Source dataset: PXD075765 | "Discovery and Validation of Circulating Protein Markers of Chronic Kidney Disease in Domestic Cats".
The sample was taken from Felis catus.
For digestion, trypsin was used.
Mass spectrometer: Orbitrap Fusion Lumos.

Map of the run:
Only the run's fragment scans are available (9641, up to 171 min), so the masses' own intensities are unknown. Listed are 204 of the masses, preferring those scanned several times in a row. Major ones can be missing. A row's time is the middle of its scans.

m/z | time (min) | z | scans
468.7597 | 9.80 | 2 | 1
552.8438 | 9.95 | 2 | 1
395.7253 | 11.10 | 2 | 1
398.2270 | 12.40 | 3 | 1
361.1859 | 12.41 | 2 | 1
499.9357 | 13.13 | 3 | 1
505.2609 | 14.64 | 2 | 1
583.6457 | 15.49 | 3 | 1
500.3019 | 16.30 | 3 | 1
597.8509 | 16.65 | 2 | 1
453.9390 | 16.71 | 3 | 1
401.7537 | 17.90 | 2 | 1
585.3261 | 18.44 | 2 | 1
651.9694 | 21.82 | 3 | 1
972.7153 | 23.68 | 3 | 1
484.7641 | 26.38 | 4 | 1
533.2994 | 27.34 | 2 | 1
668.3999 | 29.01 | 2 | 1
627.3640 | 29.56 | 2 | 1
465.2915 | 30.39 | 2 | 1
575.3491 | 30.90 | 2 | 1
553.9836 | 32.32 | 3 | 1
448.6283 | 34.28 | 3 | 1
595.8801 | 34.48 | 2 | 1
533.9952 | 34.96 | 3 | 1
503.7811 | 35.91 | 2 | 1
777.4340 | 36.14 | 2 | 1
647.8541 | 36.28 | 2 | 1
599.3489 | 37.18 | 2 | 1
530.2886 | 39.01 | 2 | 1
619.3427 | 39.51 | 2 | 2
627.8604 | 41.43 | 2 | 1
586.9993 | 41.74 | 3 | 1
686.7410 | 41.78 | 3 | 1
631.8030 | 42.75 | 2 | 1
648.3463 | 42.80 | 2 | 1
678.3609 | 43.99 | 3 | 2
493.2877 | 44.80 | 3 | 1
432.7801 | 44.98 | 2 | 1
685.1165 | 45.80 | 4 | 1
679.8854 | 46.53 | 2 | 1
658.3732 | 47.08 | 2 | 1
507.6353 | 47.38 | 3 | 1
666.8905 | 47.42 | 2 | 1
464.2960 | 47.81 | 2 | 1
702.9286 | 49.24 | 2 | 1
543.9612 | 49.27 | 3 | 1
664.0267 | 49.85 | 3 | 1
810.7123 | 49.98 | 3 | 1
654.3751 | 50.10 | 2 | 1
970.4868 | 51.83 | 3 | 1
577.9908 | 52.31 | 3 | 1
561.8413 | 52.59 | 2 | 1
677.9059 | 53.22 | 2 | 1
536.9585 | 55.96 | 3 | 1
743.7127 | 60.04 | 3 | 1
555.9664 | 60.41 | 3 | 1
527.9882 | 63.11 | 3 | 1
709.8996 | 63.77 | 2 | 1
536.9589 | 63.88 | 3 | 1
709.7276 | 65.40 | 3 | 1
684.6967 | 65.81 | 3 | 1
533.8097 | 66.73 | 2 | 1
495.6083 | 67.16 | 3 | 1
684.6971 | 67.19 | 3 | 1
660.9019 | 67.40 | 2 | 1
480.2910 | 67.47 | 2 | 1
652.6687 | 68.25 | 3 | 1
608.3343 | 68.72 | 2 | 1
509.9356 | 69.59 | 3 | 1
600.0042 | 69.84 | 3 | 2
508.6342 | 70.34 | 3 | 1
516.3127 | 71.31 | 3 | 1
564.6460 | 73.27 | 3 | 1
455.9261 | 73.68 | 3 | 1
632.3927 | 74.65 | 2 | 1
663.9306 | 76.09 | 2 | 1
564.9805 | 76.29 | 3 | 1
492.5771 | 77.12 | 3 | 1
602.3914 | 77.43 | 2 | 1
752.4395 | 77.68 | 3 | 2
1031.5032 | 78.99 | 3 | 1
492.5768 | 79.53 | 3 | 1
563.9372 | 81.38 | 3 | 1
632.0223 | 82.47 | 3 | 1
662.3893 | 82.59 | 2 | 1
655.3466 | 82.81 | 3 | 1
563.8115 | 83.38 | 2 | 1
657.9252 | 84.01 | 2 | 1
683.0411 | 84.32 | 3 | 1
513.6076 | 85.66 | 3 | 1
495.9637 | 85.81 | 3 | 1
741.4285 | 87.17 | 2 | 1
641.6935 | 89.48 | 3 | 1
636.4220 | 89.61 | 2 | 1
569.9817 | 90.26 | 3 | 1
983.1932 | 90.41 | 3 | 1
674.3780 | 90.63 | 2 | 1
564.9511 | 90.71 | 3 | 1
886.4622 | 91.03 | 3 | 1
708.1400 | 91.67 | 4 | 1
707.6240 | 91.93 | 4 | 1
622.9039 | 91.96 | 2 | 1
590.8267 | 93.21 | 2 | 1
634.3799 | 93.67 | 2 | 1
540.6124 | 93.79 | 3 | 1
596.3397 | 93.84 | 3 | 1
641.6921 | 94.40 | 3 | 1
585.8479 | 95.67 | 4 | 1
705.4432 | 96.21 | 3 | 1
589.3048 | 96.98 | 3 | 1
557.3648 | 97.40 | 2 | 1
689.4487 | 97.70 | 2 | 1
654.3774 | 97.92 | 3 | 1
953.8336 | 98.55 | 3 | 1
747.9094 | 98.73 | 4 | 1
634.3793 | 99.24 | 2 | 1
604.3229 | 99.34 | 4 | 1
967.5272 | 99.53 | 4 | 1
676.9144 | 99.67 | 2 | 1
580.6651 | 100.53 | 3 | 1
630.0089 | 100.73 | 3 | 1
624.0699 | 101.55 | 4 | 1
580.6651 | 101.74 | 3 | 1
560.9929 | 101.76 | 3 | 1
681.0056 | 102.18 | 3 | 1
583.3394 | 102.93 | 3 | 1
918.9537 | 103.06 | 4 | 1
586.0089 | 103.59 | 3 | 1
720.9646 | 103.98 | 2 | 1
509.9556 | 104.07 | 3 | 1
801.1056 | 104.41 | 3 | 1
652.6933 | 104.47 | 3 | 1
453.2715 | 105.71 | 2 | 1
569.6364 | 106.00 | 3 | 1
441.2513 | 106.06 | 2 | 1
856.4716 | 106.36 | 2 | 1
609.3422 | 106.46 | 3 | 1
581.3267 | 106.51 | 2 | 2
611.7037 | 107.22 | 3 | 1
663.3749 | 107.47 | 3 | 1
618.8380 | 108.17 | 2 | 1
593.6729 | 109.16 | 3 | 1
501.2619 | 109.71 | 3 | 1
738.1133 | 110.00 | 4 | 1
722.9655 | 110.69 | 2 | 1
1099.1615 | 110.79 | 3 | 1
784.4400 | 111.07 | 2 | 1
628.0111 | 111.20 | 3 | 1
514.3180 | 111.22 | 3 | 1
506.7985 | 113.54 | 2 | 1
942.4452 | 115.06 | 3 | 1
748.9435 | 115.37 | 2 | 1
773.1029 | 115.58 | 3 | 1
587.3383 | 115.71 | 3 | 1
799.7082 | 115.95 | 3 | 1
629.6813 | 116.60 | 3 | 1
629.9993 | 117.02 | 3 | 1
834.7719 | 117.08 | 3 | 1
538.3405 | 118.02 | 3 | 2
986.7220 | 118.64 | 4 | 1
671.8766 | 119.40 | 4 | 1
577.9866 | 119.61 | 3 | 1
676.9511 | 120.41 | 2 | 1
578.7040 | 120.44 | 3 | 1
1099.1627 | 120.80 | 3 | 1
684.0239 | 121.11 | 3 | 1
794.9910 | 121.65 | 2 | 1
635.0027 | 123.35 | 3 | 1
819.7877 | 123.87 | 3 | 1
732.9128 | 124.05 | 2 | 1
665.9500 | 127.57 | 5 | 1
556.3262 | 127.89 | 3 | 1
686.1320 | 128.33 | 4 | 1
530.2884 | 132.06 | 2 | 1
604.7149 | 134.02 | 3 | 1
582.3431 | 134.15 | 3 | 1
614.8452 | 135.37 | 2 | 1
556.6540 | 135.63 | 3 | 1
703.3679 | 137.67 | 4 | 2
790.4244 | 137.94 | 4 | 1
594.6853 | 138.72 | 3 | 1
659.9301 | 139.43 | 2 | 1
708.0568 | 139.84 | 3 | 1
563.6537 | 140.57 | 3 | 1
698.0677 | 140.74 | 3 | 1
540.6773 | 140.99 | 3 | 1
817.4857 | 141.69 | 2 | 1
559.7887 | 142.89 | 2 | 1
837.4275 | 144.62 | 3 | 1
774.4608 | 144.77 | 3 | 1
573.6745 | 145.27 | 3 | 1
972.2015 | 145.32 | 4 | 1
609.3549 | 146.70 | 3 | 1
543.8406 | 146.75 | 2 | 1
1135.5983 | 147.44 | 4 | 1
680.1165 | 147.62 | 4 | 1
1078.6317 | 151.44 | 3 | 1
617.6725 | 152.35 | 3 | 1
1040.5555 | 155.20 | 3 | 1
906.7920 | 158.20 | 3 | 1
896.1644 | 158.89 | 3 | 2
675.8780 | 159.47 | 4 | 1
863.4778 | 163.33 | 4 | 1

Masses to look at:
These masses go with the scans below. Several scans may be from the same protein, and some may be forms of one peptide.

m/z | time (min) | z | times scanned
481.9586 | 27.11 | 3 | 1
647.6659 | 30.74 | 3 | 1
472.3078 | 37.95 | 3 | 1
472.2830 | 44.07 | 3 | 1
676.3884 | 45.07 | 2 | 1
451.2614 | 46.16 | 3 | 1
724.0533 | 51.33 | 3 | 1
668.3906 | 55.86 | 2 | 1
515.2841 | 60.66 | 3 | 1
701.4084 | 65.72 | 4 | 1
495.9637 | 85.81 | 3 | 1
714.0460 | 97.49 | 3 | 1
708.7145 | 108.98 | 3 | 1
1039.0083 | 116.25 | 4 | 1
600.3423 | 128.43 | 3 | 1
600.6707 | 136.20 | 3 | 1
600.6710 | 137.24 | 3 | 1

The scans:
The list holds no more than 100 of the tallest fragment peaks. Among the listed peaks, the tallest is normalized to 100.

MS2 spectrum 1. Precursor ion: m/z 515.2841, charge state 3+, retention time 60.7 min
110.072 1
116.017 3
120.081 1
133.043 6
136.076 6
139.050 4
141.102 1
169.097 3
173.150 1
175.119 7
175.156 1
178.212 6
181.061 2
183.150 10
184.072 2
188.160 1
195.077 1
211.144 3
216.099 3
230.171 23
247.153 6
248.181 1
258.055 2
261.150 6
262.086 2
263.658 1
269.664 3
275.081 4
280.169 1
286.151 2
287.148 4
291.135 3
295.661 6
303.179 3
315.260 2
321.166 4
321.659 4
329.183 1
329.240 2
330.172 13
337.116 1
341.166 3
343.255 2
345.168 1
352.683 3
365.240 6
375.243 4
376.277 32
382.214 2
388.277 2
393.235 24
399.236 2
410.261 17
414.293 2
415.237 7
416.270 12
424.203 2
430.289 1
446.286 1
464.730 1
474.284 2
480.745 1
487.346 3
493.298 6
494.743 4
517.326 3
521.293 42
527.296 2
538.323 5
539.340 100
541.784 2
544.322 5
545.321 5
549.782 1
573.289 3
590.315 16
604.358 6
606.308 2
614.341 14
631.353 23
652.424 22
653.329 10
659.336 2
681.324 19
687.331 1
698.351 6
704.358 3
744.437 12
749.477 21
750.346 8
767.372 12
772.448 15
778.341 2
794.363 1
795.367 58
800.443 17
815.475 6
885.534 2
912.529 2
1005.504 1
Top candidate: [TMT6plex]-YQC[Carbamidomethyl]NPLYK[TMT6plex], probability 0.99
Fragment matches: 539.340 y2 | 795.367 b4 | 521.293 b2 | 376.277 y1 | 393.235 b1 | 230.171 intact tag | 652.424 y3 | 749.477 y4 | 681.324 b3 | 767.372 a4 | 653.329 a3 | 183.150 PL-CO internal | 133.043 Imm-C(cam) | 493.298 a2 | 136.076 Imm-Y | 365.240 a1 | 375.243 y4^2+ | 275.081 C[Carbamidomethyl]N internal | 211.144 PL internal | 778.341 b4-NH3 | 1005.504 b6

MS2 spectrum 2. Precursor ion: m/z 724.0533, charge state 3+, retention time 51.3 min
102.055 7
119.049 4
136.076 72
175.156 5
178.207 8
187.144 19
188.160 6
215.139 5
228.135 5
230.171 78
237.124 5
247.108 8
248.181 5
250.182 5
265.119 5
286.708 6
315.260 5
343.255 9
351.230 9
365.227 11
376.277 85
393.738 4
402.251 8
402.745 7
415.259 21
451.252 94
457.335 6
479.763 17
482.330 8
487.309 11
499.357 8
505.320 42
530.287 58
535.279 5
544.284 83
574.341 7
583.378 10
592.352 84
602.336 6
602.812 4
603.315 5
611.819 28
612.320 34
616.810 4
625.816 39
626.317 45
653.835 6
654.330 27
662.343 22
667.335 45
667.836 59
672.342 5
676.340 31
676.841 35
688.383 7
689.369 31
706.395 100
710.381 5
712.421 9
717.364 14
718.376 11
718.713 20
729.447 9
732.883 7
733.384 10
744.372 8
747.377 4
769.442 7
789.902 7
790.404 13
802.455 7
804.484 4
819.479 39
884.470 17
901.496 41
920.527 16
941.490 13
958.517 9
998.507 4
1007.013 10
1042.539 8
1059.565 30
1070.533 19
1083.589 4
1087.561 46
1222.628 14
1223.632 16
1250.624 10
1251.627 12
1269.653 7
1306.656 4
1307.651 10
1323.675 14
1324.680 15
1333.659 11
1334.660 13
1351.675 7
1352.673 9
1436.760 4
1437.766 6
Top candidate: [TMT6plex]-LRTEGDGEYTLNSEK[TMT6plex], probability 0.99
Fragment matches: 706.395 y4 | 451.252 b6^2+ | 376.277 y1 | 592.352 y3 | 544.284 b8^2+ | 230.171 intact tag | 136.076 Imm-Y | 667.836 b10-H2O^2+ 13C | 1087.561 b8 | 667.335 b10-H2O^2+ | 626.317 b9^2+ 13C | 505.320 y2 | 901.496 b6 | 625.816 b9^2+ | 819.479 y5 | 676.841 b10^2+ 13C | 689.369 y4-NH3 | 676.340 b10^2+ | 1059.565 a8 | 718.713 prec-NH3^3+ 13C | 187.144 TL-CO internal | 1070.533 b8-NH3 | 479.763 b7^2+ | 884.470 b6-NH3 | 920.527 y6 | 1223.632 a9 13C | 1324.680 a10 13C | 1222.628 a9 | 1323.675 a10 | 941.490 b7-NH3 | 1334.660 b10-H2O 13C | 1251.627 b9 13C | 718.376 prec-NH3^3+ | 1333.659 b10-H2O | 487.309 y2-H2O | 365.227 b4^2+ | 1250.624 b9 | 733.384 b11^2+ 13C | 583.378 b3-NH3 | 1352.673 b10 13C | 729.447 b4 | 958.517 b7 | 712.421 b4-NH3 | 343.255 b1 | 482.330 b2-NH3 | 247.108 YT-H2O internal | 499.357 b2 | 688.383 y4-H2O | 574.341 y3-H2O | 732.883 b11^2+ | 1269.653 y9 | 769.442 b5-NH3 | 802.455 y5-NH3 | 1351.675 b10 | 102.055 Imm-E | 789.902 b12^2+ | 237.124 YT-CO internal | 265.119 YT internal | 215.139 TL internal | 250.182 b2^2+ | 228.135 LN internal | 535.279 b8-H2O^2+ | 315.260 a1 | 1083.589 y7 | 393.738 b5^2+ | 616.810 b9-H2O^2+

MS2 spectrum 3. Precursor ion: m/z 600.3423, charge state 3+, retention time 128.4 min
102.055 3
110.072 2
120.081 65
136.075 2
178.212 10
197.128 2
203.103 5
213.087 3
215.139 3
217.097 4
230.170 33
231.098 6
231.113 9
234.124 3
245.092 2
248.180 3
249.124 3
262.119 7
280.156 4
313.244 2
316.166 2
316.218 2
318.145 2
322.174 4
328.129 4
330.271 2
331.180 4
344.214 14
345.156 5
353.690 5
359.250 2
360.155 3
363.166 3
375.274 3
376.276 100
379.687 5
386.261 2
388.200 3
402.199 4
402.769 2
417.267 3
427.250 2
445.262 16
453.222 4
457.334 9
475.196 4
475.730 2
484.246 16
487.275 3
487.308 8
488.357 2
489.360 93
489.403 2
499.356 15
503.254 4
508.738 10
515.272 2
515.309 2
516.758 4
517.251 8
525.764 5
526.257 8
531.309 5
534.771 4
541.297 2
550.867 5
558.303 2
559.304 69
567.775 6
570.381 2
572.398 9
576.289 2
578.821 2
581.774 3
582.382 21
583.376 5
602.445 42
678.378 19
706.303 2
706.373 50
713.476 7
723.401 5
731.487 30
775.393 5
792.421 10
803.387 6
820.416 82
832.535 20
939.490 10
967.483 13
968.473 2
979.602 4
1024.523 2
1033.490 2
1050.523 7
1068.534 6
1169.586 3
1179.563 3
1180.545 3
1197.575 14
Top candidate: [TMT6plex]-NTNFNFTELLK[TMT6plex], probability 0.99
Fragment matches: 376.276 y1 | 489.360 y2 | 820.416 b5 | 559.304 b3 | 120.081 Imm-F | 706.373 b4 | 602.445 y3 | 230.170 intact tag | 731.487 y4 | 832.535 y5 | 678.378 a4 | 445.262 b2 | 344.214 b1 | 1197.575 b8 | 967.483 b6 | 792.421 a5 | 939.490 a6 | 231.113 FT-H2O internal | 1050.523 b7-H2O | 262.119 NF internal | 713.476 y4-H2O | 1068.534 b7 | 231.098 TE internal | 803.387 b5-NH3 | 345.156 TNF-H2O internal | 531.309 a3 | 203.103 TE-CO internal | 979.602 y6 | 1179.563 b8-H2O | 213.087 TE-H2O internal | 1169.586 a8 | 234.124 NF-CO internal | 102.055 Imm-E | 417.267 a2 | 249.124 FT internal | 1180.545 b8-NH3 | 363.166 TNF internal | 359.250 y1-NH3 | 541.297 b3-H2O | 316.218 a1 | 427.250 b2-H2O

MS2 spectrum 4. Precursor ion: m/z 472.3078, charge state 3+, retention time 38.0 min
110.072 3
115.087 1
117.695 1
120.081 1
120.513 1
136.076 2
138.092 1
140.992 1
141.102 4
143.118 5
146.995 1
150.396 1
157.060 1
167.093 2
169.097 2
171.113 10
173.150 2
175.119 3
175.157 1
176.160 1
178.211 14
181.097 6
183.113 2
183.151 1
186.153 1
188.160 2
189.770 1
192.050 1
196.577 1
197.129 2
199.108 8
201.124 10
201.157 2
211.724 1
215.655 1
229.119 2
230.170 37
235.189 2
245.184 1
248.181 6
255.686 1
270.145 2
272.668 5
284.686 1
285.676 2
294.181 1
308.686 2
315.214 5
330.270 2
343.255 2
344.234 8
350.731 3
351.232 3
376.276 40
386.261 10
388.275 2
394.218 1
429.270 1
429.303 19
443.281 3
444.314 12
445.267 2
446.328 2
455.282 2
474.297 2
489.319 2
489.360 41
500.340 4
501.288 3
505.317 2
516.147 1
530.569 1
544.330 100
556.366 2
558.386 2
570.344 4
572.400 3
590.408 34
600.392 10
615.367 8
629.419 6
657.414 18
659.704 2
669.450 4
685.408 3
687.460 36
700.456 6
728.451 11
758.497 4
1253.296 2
Top candidate: AK[TMT6plex]DIAPTLK[TMT6plex], probability 0.99
Fragment matches: 544.330 b3 | 489.360 y2 | 376.276 y1 | 230.170 intact tag | 687.460 y4 | 590.408 y3 | 429.303 b2 | 657.414 b4 | 728.451 b5 | 171.113 PT-CO internal | 201.124 DI-CO internal | 344.234 y4^2+ | 199.108 PT internal | 181.097 PT-H2O internal | 629.419 a4 | 700.456 a5 | 272.668 b3^2+ | 669.450 y4-H2O | 141.102 AP-CO internal | 758.497 y5 | 572.400 y3-H2O | 169.097 AP internal | 270.145 APT internal | 229.119 DI internal | 245.184 y2^2+

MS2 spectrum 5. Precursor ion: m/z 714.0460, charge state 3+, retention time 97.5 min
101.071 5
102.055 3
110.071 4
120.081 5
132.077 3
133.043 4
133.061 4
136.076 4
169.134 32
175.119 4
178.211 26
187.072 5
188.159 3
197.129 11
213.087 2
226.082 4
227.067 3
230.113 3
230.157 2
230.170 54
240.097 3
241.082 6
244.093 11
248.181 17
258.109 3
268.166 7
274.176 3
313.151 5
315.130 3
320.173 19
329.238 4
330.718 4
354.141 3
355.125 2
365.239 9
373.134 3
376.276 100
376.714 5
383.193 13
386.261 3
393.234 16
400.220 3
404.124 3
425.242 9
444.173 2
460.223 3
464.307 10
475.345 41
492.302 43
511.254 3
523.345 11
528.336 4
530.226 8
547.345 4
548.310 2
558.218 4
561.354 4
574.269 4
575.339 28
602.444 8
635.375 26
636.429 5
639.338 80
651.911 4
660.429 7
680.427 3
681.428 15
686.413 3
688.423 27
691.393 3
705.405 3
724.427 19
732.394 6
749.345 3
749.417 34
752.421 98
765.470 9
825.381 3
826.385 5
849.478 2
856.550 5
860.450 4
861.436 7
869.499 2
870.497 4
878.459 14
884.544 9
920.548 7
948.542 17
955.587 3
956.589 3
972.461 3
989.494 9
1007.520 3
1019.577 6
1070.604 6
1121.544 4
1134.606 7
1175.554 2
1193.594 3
Top candidate: [TMT6plex]-YVM[Oxidation]LPVADQENC[Carbamidomethyl]VK[TMT6plex], probability 0.99
Fragment matches: 376.276 y1 | 752.421 b4 | 639.338 b3 | 230.170 intact tag | 492.302 b2 | 475.345 y2 | 749.417 y4 | 169.134 PV-CO internal | 575.339 b3-CH4SO | 688.423 b4-CH4SO | 635.375 y3 | 724.427 a4 | 948.542 b6 | 393.234 b1 | 878.459 y5 | 383.193 PVAD internal | 244.093 DQ internal | 197.129 PV internal | 464.307 a2 | 884.544 b6-CH4SO | 989.494 y6-NH3 | 365.239 a1 | 920.548 a6 | 861.436 y5-NH3 | 268.166 PVA internal | 1134.606 b8 | 732.394 y4-NH3 | 1019.577 b7 | 1070.604 b8-CH4SO | 187.072 AD internal | 101.071 Imm-Q | 136.076 Imm-Y | 133.043 Imm-C(cam) | 860.450 y5-H2O | 1121.544 y7 | 373.134 DQE internal | 315.130 ADQ internal | 240.097 QE-H2O internal | 258.109 QE internal | 956.589 b7-CH4SO 13C | 511.254 PVADQ internal | 955.587 b7-CH4SO | 102.055 Imm-E | 230.113 QE-CO internal | 404.124 ENC[Carbamidomethyl] internal | 355.125 DQE-H2O internal | 1175.554 y8-NH3 | 444.173 ADQE internal | 849.478 b5

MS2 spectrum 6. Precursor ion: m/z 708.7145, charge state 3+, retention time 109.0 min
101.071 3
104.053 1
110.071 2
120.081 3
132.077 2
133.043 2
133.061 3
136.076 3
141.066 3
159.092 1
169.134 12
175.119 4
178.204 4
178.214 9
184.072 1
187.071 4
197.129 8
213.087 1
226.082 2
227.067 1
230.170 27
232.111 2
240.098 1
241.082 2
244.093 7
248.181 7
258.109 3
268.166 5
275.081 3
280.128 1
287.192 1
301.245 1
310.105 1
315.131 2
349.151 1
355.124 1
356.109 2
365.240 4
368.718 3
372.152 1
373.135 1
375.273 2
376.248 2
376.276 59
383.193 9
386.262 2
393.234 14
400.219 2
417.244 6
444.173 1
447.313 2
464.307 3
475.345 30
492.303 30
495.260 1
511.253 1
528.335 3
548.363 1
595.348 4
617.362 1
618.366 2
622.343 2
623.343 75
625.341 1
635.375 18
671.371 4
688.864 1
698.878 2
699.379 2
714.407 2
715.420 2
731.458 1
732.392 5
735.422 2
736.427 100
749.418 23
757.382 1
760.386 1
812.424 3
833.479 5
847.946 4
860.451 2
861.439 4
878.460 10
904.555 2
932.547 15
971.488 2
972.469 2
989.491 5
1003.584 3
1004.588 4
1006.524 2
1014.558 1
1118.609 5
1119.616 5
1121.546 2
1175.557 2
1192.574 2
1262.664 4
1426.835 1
Relative to scan 5, this peptide measures about 15.99 Da lighter. Shared peaks include that scan's b1, b2, y1, y2, y3, y4, y5 and y7. Shifted by that mass: scan 5's b3 to 623.343, b4 to 736.427, b5 to 833.479, b6 to 932.547, b7 to 1003.584.
Top candidate: [TMT6plex]-YVMLPVADQENC[Carbamidomethyl]VK[TMT6plex], probability 0.99
Fragment matches: 736.427 b4 | 623.343 b3 | 376.276 y1 | 475.345 y2 | 492.303 b2 | 230.170 intact tag | 749.418 y4 | 635.375 y3 | 932.547 b6 | 393.234 b1 | 169.134 PV-CO internal | 878.460 y5 | 383.193 PVAD internal | 197.129 PV internal | 244.093 DQ internal | 989.491 y6-NH3 | 268.166 PVA internal | 732.392 y4-NH3 | 1119.616 b8 13C | 1118.609 b8 | 833.479 b5 | 861.439 y5-NH3 | 365.240 a1 | 595.348 a3 | 187.071 AD internal | 1004.588 b7 13C | 275.081 NC[Carbamidomethyl] internal | 1003.584 b7 | 464.307 a2 | 136.076 Imm-Y | 101.071 Imm-Q | 258.109 QE internal | 315.131 ADQ internal | 1192.574 y8 | 1121.546 y7 | 904.555 a6 | 133.043 Imm-C(cam) | 1175.557 y8-NH3 | 1006.524 y6 | 860.451 y5-H2O | 617.362 y3-H2O | 373.135 DQE internal | 372.152 QEN internal | 355.124 DQE-H2O internal | 240.098 QE-H2O internal | 104.053 Imm-M | 444.173 ADQE internal | 511.253 PVADQ internal

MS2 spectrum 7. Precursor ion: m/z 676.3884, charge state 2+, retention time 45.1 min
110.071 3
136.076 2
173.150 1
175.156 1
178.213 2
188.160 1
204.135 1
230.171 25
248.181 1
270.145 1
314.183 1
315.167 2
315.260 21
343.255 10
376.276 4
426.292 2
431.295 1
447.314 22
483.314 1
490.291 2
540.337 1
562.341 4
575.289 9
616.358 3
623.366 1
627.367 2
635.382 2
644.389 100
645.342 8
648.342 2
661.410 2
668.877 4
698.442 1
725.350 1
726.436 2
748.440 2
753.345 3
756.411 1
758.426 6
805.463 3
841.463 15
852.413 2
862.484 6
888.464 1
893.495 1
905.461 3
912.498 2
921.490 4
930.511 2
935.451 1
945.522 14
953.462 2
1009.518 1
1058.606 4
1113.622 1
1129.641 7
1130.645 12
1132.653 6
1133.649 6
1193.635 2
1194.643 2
Top candidate: [TMT6plex]-IM[Oxidation]GGSVDAK[TMT6plex], probability 0.99
Fragment matches: 644.389 y4-NH3 | 230.171 intact tag | 447.314 y2 | 315.260 a1 | 841.463 b7-CH4SO | 945.522 y8-CH4SO | 343.255 b1 | 862.484 y7 | 562.341 y3 | 376.276 y1 | 905.461 b7 | 805.463 y6 | 426.292 b2-CH4SO | 912.498 b8-CH4SO | 661.410 y4 | 627.367 b5-CH4SO | 726.436 b6-CH4SO | 490.291 b2 | 748.440 y5 | 1009.518 y8 | 483.314 b3-CH4SO | 540.337 b4-CH4SO

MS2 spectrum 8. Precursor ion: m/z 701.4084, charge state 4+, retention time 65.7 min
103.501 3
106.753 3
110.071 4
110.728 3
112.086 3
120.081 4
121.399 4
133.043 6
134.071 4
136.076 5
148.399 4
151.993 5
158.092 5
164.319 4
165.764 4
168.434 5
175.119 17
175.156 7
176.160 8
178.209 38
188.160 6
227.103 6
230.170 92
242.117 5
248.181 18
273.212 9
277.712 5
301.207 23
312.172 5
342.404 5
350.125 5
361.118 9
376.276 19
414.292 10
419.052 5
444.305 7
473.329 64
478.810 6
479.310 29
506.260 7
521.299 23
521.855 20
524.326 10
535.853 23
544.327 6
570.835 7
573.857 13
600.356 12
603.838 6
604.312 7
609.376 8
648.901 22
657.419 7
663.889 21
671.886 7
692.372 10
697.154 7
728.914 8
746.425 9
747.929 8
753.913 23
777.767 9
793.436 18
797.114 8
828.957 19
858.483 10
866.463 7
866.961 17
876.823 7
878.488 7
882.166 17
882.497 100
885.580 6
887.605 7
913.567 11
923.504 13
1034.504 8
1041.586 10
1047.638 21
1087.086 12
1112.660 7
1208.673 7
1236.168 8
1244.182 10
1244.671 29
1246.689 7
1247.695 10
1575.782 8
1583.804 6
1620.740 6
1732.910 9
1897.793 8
Top candidate: [TMT6plex]-AIGEK[TMT6plex]LPEC[Carbamidomethyl]EAVC[Carbamidomethyl]GK[TMT6plex]PK[TMT6plex], probability 0.99
Fragment matches: 230.170 intact tag | 473.329 y2 | 479.310 b5^2+ | 535.853 b6^2+ | 753.913 y9^2+ | 301.207 b1 | 648.901 b8^2+ | 1047.638 y5 | 828.957 b11^2+ | 376.276 y1 | 793.436 b10^2+ | 866.961 y11^2+ | 923.504 y12^2+ | 573.857 y6^2+ | 600.356 b4 | 524.326 y5^2+ | 414.292 b2 | 1732.910 y11 | 361.118 C[Carbamidomethyl]EA internal | 273.212 a1 | 797.114 y15^3+ | 609.376 y7^2+ | 728.914 b9^2+ | 444.305 y4^2+ | 878.488 b12^2+ | 697.154 prec-NH3^4+ | 887.605 y4 | 544.327 GEK[TMT6plex] internal | 133.043 Imm-C(cam)

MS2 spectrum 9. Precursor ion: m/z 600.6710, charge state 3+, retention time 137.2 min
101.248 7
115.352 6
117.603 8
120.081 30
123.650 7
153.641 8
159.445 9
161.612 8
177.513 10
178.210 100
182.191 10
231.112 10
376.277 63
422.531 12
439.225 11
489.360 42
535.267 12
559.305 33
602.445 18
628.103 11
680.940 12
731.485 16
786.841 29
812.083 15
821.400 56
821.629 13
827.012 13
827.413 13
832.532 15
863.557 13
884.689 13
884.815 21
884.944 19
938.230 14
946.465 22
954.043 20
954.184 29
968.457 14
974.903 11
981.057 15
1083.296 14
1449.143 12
Relative to scan 3, this peptide measures about 0.99 Da heavier. Shared peaks include scan 3's b3, y1, y2, y3, y4 and y5. Shifted by that mass: scan 3's b5 to 821.400.
Top candidate: [TMT6plex]-NTNFN[Deamidated]FTELLK[TMT6plex], probability 0.85; or other, probability 0.15
Fragment matches: 376.277 y1 | 821.400 b5 | 489.360 y2 | 559.305 b3 | 120.081 Imm-F | 602.445 y3 | 731.485 y4 | 832.532 y5

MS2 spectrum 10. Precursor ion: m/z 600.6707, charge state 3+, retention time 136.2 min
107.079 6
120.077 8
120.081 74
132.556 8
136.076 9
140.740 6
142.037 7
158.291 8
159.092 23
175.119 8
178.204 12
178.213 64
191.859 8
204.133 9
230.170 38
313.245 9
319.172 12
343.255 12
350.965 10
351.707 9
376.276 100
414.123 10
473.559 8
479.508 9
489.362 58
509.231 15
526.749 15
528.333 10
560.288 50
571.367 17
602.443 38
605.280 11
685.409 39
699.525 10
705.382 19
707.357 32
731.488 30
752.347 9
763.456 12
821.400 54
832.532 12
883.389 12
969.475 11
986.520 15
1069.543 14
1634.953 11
The same precursor as scan 9. A modification may sit on another residue here, which would move the fragments between the two sites. Shared peaks include scan 9's b5, y1, y2, y3, y4 and y5.
Top candidate: [TMT6plex]-NTN[Deamidated]FNFTELLK[TMT6plex], probability 0.60; or [TMT6plex]-N[Deamidated]TNFNFTELLK[TMT6plex], probability 0.35
These differ only in where the modification sits.
Fragment matches under the best match: 376.276 y1 | 120.081 Imm-F | 489.362 y2 | 821.400 b5 | 560.288 b3 | 602.443 y3 | 230.170 intact tag | 707.357 b4 | 731.488 y4 | 832.532 y5

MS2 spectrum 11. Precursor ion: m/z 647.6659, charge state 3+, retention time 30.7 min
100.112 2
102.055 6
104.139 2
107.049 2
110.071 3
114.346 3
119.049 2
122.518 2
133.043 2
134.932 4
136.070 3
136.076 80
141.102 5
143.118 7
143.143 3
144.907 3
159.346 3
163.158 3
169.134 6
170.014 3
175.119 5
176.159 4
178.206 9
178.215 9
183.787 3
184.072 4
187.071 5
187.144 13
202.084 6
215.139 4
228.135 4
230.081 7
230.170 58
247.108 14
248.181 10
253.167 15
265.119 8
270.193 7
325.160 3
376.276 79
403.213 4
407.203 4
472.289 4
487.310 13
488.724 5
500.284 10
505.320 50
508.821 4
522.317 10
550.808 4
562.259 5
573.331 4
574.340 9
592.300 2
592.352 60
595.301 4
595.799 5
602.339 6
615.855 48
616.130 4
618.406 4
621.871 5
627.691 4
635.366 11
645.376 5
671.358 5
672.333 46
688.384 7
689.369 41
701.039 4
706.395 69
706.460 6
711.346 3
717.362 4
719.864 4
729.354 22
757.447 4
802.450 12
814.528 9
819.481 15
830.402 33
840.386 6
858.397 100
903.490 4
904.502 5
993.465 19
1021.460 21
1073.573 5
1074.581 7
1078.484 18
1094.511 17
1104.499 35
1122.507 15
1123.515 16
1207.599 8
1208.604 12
Relative to scan 2, this peptide measures about 229.16 Da lighter. The peaks in common include scan 2's y1, y2, y3, y4 and y5. Shifted by that mass: scan 2's b2 to 270.193, b4 to 500.284, b6 to 672.333, b7 to 729.354, b8 to 858.397.
Top candidate: LRTEGDGEYTLNSEK[TMT6plex], probability 0.99
Fragment matches: 858.397 b8 | 136.076 Imm-Y | 376.276 y1 | 706.395 y4 | 592.352 y3 | 230.170 intact tag | 505.320 y2 | 672.333 b6 | 689.369 y4-NH3 | 1104.499 b10-H2O | 830.402 a8 | 729.354 b7 | 1021.460 b9 | 993.465 a9 | 1094.511 a10 | 1123.515 b10 13C | 1122.507 b10 | 819.481 y5 | 253.167 y2^2+ | 247.108 YT-H2O internal | 187.144 TL-CO internal | 487.310 y2-H2O | 802.450 y5-NH3 | 500.284 b4 | 574.340 y3-H2O | 265.119 YT internal | 688.384 y4-H2O | 270.193 b2 | 102.055 Imm-E | 840.386 b8-H2O | 202.084 NS internal | 187.071 EG internal | 228.135 LN internal | 215.139 TL internal | 472.289 a4 | 184.072 NS-H2O internal | 711.346 b7-H2O

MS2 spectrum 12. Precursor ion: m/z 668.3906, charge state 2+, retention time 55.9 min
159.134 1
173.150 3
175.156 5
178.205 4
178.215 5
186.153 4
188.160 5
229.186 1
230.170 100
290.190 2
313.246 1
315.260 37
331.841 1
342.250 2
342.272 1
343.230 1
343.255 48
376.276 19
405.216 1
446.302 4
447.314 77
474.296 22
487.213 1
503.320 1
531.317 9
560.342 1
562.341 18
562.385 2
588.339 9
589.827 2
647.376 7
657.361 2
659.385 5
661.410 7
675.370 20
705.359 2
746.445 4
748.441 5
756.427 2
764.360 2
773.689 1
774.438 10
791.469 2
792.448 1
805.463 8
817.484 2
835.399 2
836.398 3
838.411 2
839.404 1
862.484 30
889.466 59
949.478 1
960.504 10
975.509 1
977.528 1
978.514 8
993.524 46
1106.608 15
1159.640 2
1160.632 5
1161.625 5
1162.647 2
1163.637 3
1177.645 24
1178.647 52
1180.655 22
Relative to scan 7, this peptide measures about 16.00 Da lighter. The peaks in common include scan 7's b1, y1, y2, y3, y4, y5, y6 and y7. Moved by the same mass: that scan's b2 to 474.296, b7 to 889.466, y8 to 993.524.
Top candidate: [TMT6plex]-IMGGSVDAK[TMT6plex], probability 0.99
Fragment matches: 230.170 intact tag | 447.314 y2 | 889.466 b7 | 343.255 b1 | 993.524 y8 | 315.260 a1 | 862.484 y7 | 474.296 b2 | 675.370 b5 | 376.276 y1 | 562.341 y3 | 774.438 b6 | 960.504 b8 | 588.339 b4 | 531.317 b3 | 805.463 y6 | 661.410 y4 | 647.376 a5 | 748.441 y5 | 659.385 prec-H2O^2+ | 746.445 a6 | 446.302 a2 | 756.427 b6-H2O | 657.361 b5-H2O | 560.342 a4 | 975.509 y8-H2O | 503.320 a3

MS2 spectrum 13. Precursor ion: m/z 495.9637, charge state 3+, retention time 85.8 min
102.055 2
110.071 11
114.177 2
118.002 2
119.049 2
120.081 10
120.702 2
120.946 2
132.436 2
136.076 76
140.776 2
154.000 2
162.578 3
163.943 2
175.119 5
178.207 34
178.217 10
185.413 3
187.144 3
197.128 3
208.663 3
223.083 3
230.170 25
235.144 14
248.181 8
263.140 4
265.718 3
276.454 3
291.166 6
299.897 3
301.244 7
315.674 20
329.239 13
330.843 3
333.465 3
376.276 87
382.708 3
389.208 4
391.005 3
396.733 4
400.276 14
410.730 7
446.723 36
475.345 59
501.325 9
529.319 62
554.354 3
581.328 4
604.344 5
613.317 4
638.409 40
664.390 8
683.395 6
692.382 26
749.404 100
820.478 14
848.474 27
Top candidate: [TMT6plex]-VAEYGVYVK[TMT6plex], probability 0.99
Fragment matches: 749.404 b5 | 376.276 y1 | 136.076 Imm-Y | 529.319 b3 | 475.345 y2 | 638.409 y3 | 848.474 b6 | 692.382 b4 | 230.170 intact tag | 820.478 a6 | 400.276 b2 | 235.144 VY-CO internal | 329.239 b1 | 501.325 a3 | 664.390 a4 | 301.244 a1 | 263.140 VY internal | 102.055 Imm-E

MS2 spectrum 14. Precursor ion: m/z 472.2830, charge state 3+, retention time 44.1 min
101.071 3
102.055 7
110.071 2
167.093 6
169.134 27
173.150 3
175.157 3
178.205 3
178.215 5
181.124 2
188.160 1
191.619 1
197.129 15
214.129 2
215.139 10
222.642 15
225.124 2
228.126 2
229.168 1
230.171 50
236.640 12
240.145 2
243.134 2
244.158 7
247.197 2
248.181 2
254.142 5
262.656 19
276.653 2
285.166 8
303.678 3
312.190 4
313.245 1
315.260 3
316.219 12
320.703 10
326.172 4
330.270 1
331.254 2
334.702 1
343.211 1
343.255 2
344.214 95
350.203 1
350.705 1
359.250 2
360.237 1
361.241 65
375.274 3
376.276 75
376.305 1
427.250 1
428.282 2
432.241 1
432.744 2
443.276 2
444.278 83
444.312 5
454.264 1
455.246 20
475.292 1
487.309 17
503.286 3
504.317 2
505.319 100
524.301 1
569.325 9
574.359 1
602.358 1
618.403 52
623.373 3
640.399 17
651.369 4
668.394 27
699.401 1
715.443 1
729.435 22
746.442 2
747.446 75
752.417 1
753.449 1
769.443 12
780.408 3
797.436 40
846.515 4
Top candidate: [TMT6plex]-NQPVEIEK[TMT6plex], probability 0.99
Fragment matches: 505.319 y2 | 344.214 b1 | 444.278 a2 | 747.446 y4 | 376.276 y1 | 618.403 y3 | 230.171 intact tag | 797.436 b5 | 668.394 b4 | 169.134 PV-CO internal | 729.435 y4-H2O | 455.246 b2-NH3 | 487.309 y2-H2O | 640.399 a4 | 197.129 PV internal | 316.219 a1 | 769.443 a5 | 215.139 EI-CO internal | 569.325 b3 | 244.158 y2-H2O^2+ | 102.055 Imm-E | 326.172 PVE internal | 846.515 y5 | 651.369 b4-NH3 | 780.408 b5-NH3 | 101.071 Imm-Q | 243.134 EI internal | 359.250 y1-NH3 | 225.124 EI-H2O internal | 454.264 b2-H2O

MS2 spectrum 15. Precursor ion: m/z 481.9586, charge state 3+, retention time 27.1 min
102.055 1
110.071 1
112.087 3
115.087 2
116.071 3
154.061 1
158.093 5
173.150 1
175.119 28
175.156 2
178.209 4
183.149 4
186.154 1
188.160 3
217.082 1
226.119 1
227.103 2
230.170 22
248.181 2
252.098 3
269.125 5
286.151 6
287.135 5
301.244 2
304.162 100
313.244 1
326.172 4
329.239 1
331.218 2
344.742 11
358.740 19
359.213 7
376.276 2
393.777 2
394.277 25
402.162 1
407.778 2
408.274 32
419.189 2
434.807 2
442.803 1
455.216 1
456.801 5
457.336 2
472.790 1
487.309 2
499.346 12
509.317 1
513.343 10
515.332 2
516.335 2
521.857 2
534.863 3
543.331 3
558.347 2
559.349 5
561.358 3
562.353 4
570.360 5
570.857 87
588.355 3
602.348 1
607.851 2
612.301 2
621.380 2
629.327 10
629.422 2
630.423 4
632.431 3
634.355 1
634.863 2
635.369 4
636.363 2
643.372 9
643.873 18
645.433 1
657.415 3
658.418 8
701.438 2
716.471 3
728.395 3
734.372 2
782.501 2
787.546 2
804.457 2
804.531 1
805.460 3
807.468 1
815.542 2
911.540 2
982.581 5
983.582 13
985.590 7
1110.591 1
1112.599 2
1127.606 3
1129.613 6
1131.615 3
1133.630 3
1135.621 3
Top candidate: [TMT6plex]-Q[Deamidated]K[TMT6plex]VPIDER, probability 0.99
Fragment matches: 304.162 y2 | 570.857 b6^2+ | 408.274 b3^2+ | 175.119 y1 | 230.170 intact tag | 358.740 b2^2+ | 513.343 b5^2+ | 629.327 y5 | 359.213 b1 | 286.151 y2-H2O | 287.135 y2-NH3 | 456.801 b4^2+ | 158.093 y1-NH3 | 326.172 PID internal | 543.331 y7^2+ | 112.087 Imm-R-NH3 | 716.471 b2 | 728.395 y6 | 331.218 a1 | 815.542 b3 | 419.189 y3 | 787.546 a3 | 612.301 y5-NH3 | 457.336 K[TMT6plex]V internal | 102.055 Imm-E | 402.162 y3-NH3 | 455.216 PIDE internal

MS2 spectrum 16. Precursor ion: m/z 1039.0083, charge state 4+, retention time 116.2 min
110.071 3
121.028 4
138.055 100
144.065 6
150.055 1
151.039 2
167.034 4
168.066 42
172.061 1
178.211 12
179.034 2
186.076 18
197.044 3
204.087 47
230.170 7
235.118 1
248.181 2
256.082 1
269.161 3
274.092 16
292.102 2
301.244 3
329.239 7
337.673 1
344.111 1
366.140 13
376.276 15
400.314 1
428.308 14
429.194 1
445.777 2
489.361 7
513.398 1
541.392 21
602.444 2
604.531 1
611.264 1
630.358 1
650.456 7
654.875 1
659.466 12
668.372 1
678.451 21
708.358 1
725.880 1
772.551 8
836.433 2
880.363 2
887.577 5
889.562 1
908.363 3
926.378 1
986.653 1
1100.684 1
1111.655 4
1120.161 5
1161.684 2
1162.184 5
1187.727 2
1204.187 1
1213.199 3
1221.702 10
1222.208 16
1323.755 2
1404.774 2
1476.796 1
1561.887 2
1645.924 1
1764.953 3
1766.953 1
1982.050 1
Top candidate: [TMT6plex]-VVLHPN[Glycan:HexNAc4Hex5NeuAc1]YSNVDIGLIK[TMT6plex], probability 0.90
Fragment matches: 138.055 ox HexNAc fragment | 204.087 ox HexNAc | 168.066 ox HexNAc-2H2O | 541.392 b3 | 678.451 b4 | 186.076 ox HexNAc-H2O | 1222.208 Y1^2+ 13C | 274.092 ox NeuAc-H2O | 376.276 y1 | 428.308 b2 | 366.140 ox HexHexNAc | 659.466 y4 | 1221.702 Y1^2+ | 772.551 y5 | 230.170 intact tag | 489.361 y2 | 329.239 b1 | 650.456 a4 | 144.065 ox HexNAc fragment | 887.577 y6 | 1120.161 Y0^2+ | 110.071 Imm-H | 301.244 a1 | 602.444 y3 | 292.102 ox NeuAc | 1187.727 y9 | 1561.887 y12 | 725.880 b11-NH3^2+ | 1100.684 y8 | 513.398 a3 | 986.653 y7 | 235.118 HP internal | 668.372 b10-NH3^2+ | 400.314 a2

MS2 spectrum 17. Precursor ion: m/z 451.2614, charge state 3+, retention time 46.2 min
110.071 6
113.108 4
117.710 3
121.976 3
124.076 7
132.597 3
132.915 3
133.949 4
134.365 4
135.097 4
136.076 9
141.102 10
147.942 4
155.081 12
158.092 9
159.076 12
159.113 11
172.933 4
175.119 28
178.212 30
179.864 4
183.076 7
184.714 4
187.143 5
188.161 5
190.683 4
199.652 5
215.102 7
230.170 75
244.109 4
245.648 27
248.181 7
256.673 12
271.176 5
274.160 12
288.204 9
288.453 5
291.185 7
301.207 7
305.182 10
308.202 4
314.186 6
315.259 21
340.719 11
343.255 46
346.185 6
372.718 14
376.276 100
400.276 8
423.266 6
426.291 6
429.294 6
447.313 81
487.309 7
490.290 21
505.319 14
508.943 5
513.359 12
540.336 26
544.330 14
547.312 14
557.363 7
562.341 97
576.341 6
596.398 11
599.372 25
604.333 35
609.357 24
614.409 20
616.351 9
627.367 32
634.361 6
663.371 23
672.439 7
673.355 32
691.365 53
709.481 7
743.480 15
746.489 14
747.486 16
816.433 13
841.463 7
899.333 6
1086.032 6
The same neutral mass as scan 7, at another charge. Shared peaks include scan 7's b1, b2, y1, y2 and y3.
Top candidate: [TMT6plex]-IM[Oxidation]GGSVDAK[TMT6plex], probability 0.99
Fragment matches: 376.276 y1 | 562.341 y3 | 447.313 y2 | 230.170 intact tag | 691.365 b5 | 343.255 b1 | 604.333 b4 | 627.367 b5-CH4SO | 673.355 b5-H2O | 540.336 b4-CH4SO | 663.371 a5 | 490.290 b2 | 315.259 a1 | 544.330 y3-H2O | 547.312 b3 | 841.463 b7-CH4SO | 426.291 b2-CH4SO | 576.341 a4

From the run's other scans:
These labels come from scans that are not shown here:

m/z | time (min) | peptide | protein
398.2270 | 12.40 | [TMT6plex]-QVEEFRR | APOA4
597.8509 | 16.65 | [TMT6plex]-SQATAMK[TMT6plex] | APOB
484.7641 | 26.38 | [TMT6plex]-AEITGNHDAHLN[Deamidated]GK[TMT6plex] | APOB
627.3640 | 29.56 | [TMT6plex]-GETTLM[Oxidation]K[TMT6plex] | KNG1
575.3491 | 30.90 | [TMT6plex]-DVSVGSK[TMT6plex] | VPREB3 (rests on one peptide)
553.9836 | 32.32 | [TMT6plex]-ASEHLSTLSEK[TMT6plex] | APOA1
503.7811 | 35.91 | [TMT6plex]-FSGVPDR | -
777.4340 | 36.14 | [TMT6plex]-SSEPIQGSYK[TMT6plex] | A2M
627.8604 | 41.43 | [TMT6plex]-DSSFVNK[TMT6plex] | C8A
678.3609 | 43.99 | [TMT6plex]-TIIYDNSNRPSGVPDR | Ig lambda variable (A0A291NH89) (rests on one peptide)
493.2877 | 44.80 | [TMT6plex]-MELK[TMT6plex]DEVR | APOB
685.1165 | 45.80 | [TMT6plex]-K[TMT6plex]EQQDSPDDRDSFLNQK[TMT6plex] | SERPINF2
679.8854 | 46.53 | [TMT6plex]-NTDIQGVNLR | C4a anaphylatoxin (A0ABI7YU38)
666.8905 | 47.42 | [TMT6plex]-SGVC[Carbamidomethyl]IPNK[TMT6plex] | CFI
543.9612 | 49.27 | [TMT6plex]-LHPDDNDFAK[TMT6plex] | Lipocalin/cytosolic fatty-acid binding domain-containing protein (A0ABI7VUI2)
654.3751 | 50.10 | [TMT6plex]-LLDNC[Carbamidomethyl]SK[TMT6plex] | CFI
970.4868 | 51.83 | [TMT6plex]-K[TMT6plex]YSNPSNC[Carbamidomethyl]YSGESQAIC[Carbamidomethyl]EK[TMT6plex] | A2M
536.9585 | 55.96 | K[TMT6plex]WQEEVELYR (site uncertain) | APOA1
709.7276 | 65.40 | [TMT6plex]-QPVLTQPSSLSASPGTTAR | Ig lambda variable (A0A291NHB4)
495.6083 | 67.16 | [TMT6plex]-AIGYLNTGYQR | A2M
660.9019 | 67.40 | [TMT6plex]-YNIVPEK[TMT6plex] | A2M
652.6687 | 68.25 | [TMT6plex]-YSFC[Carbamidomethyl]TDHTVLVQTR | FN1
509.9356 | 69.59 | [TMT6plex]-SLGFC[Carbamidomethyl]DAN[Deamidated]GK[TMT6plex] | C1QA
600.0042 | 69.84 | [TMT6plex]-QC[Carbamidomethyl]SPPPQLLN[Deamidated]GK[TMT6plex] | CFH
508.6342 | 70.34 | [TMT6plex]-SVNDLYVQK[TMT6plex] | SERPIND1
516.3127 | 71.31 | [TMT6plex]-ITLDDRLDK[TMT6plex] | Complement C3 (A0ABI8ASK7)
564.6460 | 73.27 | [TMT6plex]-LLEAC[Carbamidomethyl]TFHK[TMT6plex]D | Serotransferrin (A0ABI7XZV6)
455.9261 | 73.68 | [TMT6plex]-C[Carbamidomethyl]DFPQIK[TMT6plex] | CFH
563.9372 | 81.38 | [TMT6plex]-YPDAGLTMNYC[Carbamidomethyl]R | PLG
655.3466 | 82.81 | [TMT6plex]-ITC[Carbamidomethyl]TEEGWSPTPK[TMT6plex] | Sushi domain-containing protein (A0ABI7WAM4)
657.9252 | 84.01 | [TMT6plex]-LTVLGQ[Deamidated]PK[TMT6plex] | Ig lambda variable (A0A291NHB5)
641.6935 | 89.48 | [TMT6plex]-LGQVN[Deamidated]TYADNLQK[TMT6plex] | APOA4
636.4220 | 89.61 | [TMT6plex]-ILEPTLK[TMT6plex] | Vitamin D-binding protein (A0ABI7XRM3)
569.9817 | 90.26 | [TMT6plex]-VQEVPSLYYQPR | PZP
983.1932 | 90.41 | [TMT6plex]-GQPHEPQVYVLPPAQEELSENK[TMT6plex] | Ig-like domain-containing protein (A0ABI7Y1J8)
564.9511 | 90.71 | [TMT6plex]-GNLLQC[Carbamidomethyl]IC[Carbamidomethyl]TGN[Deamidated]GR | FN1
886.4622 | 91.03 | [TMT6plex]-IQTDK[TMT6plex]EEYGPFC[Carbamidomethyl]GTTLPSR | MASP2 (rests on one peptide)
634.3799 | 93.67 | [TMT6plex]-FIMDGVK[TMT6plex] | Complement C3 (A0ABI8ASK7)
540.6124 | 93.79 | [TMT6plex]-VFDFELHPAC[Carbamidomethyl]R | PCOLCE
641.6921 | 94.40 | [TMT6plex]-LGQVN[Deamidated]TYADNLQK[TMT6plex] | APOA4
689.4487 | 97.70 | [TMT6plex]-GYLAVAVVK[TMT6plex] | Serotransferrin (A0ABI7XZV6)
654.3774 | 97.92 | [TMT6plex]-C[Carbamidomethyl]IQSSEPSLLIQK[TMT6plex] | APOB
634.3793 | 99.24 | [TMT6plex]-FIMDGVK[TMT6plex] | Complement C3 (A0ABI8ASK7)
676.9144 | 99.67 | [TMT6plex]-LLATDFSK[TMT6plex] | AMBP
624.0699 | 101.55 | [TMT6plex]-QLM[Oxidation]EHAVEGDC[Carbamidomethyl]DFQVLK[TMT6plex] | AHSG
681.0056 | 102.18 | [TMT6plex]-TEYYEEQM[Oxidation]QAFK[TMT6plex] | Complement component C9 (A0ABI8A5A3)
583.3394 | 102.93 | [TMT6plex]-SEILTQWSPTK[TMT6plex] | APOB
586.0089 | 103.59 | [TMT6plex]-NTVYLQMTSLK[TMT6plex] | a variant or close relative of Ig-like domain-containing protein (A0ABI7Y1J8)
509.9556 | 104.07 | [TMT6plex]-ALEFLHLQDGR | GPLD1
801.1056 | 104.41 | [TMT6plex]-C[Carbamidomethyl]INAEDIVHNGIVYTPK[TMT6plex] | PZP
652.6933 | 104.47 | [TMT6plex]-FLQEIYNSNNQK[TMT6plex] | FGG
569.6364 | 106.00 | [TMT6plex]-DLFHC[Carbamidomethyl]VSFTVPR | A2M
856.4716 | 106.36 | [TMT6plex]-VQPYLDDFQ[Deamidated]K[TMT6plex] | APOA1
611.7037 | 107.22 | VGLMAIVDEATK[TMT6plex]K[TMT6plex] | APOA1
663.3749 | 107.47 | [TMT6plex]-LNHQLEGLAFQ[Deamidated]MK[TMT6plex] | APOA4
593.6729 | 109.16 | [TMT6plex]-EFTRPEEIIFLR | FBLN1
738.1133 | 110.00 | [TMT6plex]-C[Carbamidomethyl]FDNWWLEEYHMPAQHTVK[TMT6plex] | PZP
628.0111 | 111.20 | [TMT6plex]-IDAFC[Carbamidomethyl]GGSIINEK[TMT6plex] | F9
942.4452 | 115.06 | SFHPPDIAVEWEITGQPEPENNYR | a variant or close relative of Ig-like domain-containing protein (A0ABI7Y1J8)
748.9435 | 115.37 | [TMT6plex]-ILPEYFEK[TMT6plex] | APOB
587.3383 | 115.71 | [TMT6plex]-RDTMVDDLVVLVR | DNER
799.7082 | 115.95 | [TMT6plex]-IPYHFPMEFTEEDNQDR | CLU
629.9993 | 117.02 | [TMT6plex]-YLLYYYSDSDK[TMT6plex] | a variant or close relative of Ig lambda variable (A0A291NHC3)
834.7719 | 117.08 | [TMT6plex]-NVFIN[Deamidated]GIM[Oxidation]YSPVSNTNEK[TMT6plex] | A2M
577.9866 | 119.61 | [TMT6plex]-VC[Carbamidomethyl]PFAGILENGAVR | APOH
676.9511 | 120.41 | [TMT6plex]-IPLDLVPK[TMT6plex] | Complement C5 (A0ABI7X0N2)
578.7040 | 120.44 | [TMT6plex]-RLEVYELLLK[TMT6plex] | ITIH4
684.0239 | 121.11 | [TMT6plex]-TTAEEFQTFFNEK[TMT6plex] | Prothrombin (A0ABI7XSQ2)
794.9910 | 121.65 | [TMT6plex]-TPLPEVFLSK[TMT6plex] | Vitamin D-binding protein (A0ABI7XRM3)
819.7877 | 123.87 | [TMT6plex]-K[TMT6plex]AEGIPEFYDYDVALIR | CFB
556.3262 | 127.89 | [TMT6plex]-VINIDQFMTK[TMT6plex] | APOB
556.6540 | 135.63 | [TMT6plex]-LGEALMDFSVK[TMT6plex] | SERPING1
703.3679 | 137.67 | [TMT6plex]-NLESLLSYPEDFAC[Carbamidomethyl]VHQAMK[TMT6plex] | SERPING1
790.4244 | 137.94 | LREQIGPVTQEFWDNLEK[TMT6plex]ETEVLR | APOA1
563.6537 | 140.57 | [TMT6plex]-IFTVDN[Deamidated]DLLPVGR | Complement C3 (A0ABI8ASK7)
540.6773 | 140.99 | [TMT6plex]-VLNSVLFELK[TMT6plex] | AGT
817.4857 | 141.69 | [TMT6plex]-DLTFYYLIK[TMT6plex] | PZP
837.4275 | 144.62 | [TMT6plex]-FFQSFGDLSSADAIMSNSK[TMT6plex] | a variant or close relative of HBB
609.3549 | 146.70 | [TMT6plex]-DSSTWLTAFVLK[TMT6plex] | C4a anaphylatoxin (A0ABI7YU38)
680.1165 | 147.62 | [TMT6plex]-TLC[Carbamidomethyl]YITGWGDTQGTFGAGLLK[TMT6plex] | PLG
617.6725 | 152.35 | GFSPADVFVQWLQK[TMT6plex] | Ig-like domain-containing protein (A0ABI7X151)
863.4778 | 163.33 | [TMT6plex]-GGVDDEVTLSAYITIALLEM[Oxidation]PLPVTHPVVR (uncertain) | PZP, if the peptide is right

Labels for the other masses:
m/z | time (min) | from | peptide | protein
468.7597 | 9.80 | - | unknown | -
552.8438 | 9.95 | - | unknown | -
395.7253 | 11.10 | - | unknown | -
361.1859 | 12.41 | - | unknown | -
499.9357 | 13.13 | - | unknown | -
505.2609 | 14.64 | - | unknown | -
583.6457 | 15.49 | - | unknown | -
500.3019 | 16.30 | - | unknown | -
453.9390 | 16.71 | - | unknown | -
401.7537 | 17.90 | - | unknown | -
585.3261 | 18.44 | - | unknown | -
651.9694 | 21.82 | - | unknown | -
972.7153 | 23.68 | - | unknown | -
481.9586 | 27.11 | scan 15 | [TMT6plex]-Q[Deamidated]K[TMT6plex]VPIDER | Haptoglobin (E3UTY9)
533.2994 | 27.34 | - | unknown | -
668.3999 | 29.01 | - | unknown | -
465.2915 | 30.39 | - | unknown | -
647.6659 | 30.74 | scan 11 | LRTEGDGEYTLNSEK[TMT6plex] | Haptoglobin (E3UTY9)
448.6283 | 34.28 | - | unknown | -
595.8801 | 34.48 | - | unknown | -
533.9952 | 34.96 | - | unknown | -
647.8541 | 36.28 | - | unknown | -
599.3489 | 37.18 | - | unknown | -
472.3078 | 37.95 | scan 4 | AK[TMT6plex]DIAPTLK[TMT6plex] | Haptoglobin (E3UTY9)
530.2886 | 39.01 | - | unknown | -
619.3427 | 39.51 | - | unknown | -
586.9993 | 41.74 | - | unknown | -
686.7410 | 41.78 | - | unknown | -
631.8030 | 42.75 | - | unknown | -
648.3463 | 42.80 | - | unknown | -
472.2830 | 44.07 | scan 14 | [TMT6plex]-NQPVEIEK[TMT6plex] | Haptoglobin (E3UTY9)
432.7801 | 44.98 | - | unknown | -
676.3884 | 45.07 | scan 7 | [TMT6plex]-IM[Oxidation]GGSVDAK[TMT6plex] | Haptoglobin (E3UTY9)
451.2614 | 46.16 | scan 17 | [TMT6plex]-IM[Oxidation]GGSVDAK[TMT6plex] | Haptoglobin (E3UTY9)
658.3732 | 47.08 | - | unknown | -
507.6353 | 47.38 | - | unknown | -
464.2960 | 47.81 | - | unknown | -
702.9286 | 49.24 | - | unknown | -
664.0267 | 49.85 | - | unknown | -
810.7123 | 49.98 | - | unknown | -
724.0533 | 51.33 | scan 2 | [TMT6plex]-LRTEGDGEYTLNSEK[TMT6plex] | Haptoglobin (E3UTY9)
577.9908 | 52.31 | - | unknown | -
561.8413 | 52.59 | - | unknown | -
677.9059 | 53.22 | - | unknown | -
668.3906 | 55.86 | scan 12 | [TMT6plex]-IMGGSVDAK[TMT6plex] | Haptoglobin (E3UTY9)
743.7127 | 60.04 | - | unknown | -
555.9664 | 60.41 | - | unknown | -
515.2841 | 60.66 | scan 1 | [TMT6plex]-YQC[Carbamidomethyl]NPLYK[TMT6plex] | Haptoglobin (E3UTY9)
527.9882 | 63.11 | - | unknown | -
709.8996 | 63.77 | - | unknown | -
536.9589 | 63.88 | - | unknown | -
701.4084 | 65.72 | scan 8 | [TMT6plex]-AIGEK[TMT6plex]LPEC[Carbamidomethyl]EAVC[Carbamidomethyl]GK[TMT6plex]PK[TMT6plex] | Haptoglobin (E3UTY9)
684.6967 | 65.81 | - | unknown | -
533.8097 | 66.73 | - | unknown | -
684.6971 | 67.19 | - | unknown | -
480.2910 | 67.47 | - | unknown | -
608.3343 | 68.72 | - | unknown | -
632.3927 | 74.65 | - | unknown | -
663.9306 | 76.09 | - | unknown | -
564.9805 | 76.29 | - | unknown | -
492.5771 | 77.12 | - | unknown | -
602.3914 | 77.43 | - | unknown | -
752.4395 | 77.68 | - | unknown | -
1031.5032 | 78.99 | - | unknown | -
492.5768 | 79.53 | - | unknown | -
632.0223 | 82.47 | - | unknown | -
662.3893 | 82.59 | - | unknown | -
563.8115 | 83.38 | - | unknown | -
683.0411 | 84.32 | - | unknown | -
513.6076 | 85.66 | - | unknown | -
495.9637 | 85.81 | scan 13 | [TMT6plex]-VAEYGVYVK[TMT6plex] | Haptoglobin (E3UTY9)
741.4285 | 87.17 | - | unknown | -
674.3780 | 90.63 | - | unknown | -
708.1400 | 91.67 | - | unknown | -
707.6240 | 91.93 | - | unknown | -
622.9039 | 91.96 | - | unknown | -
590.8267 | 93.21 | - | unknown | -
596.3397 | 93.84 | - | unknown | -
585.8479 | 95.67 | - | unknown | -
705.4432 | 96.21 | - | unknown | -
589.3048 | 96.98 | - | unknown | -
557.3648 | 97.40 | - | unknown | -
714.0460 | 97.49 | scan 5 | [TMT6plex]-YVM[Oxidation]LPVADQENC[Carbamidomethyl]VK[TMT6plex] | Haptoglobin (E3UTY9)
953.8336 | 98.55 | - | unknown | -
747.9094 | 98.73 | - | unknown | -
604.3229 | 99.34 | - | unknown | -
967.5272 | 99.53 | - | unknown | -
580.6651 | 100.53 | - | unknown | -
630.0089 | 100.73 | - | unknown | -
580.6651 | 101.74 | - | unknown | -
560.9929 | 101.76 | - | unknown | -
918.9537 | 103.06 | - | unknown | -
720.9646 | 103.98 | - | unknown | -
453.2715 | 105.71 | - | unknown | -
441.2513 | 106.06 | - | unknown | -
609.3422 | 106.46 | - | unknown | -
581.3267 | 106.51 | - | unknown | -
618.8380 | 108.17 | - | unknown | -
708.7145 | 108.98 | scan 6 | [TMT6plex]-YVMLPVADQENC[Carbamidomethyl]VK[TMT6plex] | Haptoglobin (E3UTY9)
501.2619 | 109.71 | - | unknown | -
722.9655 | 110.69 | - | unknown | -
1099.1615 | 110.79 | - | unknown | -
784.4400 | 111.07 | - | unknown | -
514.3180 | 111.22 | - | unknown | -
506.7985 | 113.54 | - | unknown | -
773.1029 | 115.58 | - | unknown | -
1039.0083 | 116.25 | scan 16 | [TMT6plex]-VVLHPN[Glycan:HexNAc4Hex5NeuAc1]YSNVDIGLIK[TMT6plex] | Haptoglobin (E3UTY9)
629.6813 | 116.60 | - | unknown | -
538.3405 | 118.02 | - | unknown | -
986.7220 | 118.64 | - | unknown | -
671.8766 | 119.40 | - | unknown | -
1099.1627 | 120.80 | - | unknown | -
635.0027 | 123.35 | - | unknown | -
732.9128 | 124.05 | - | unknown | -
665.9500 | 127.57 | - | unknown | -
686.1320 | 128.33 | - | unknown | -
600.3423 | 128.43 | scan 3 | [TMT6plex]-NTNFNFTELLK[TMT6plex] | Haptoglobin (E3UTY9)
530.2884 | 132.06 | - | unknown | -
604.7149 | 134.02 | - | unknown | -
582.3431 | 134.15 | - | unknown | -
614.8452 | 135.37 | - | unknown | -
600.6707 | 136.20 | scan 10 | [TMT6plex]-NTN[Deamidated]FNFTELLK[TMT6plex] (site uncertain) | Haptoglobin (E3UTY9)
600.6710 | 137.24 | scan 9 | [TMT6plex]-NTNFN[Deamidated]FTELLK[TMT6plex] | Haptoglobin (E3UTY9)
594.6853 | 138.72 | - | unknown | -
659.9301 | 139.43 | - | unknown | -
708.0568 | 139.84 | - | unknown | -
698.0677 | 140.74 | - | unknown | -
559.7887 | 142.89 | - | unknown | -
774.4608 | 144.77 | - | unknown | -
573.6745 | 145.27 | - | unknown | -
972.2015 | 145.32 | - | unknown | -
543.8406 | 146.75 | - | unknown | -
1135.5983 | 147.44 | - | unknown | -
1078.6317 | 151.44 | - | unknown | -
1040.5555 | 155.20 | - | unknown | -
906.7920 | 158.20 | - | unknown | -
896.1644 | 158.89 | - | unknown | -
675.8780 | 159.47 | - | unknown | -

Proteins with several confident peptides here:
- Scans 1, 2, 3, 4, 5, 6, 7, 8, 9, 10, 11, 12, 13, 14, 15, 16 and 17: 11 peptides of Haptoglobin (E3UTY9). These scans cover residues 50-72, 78-94, 103-111, 155-163, 169-192, 195-202, 228-252 and 324-332 of its 347 residues.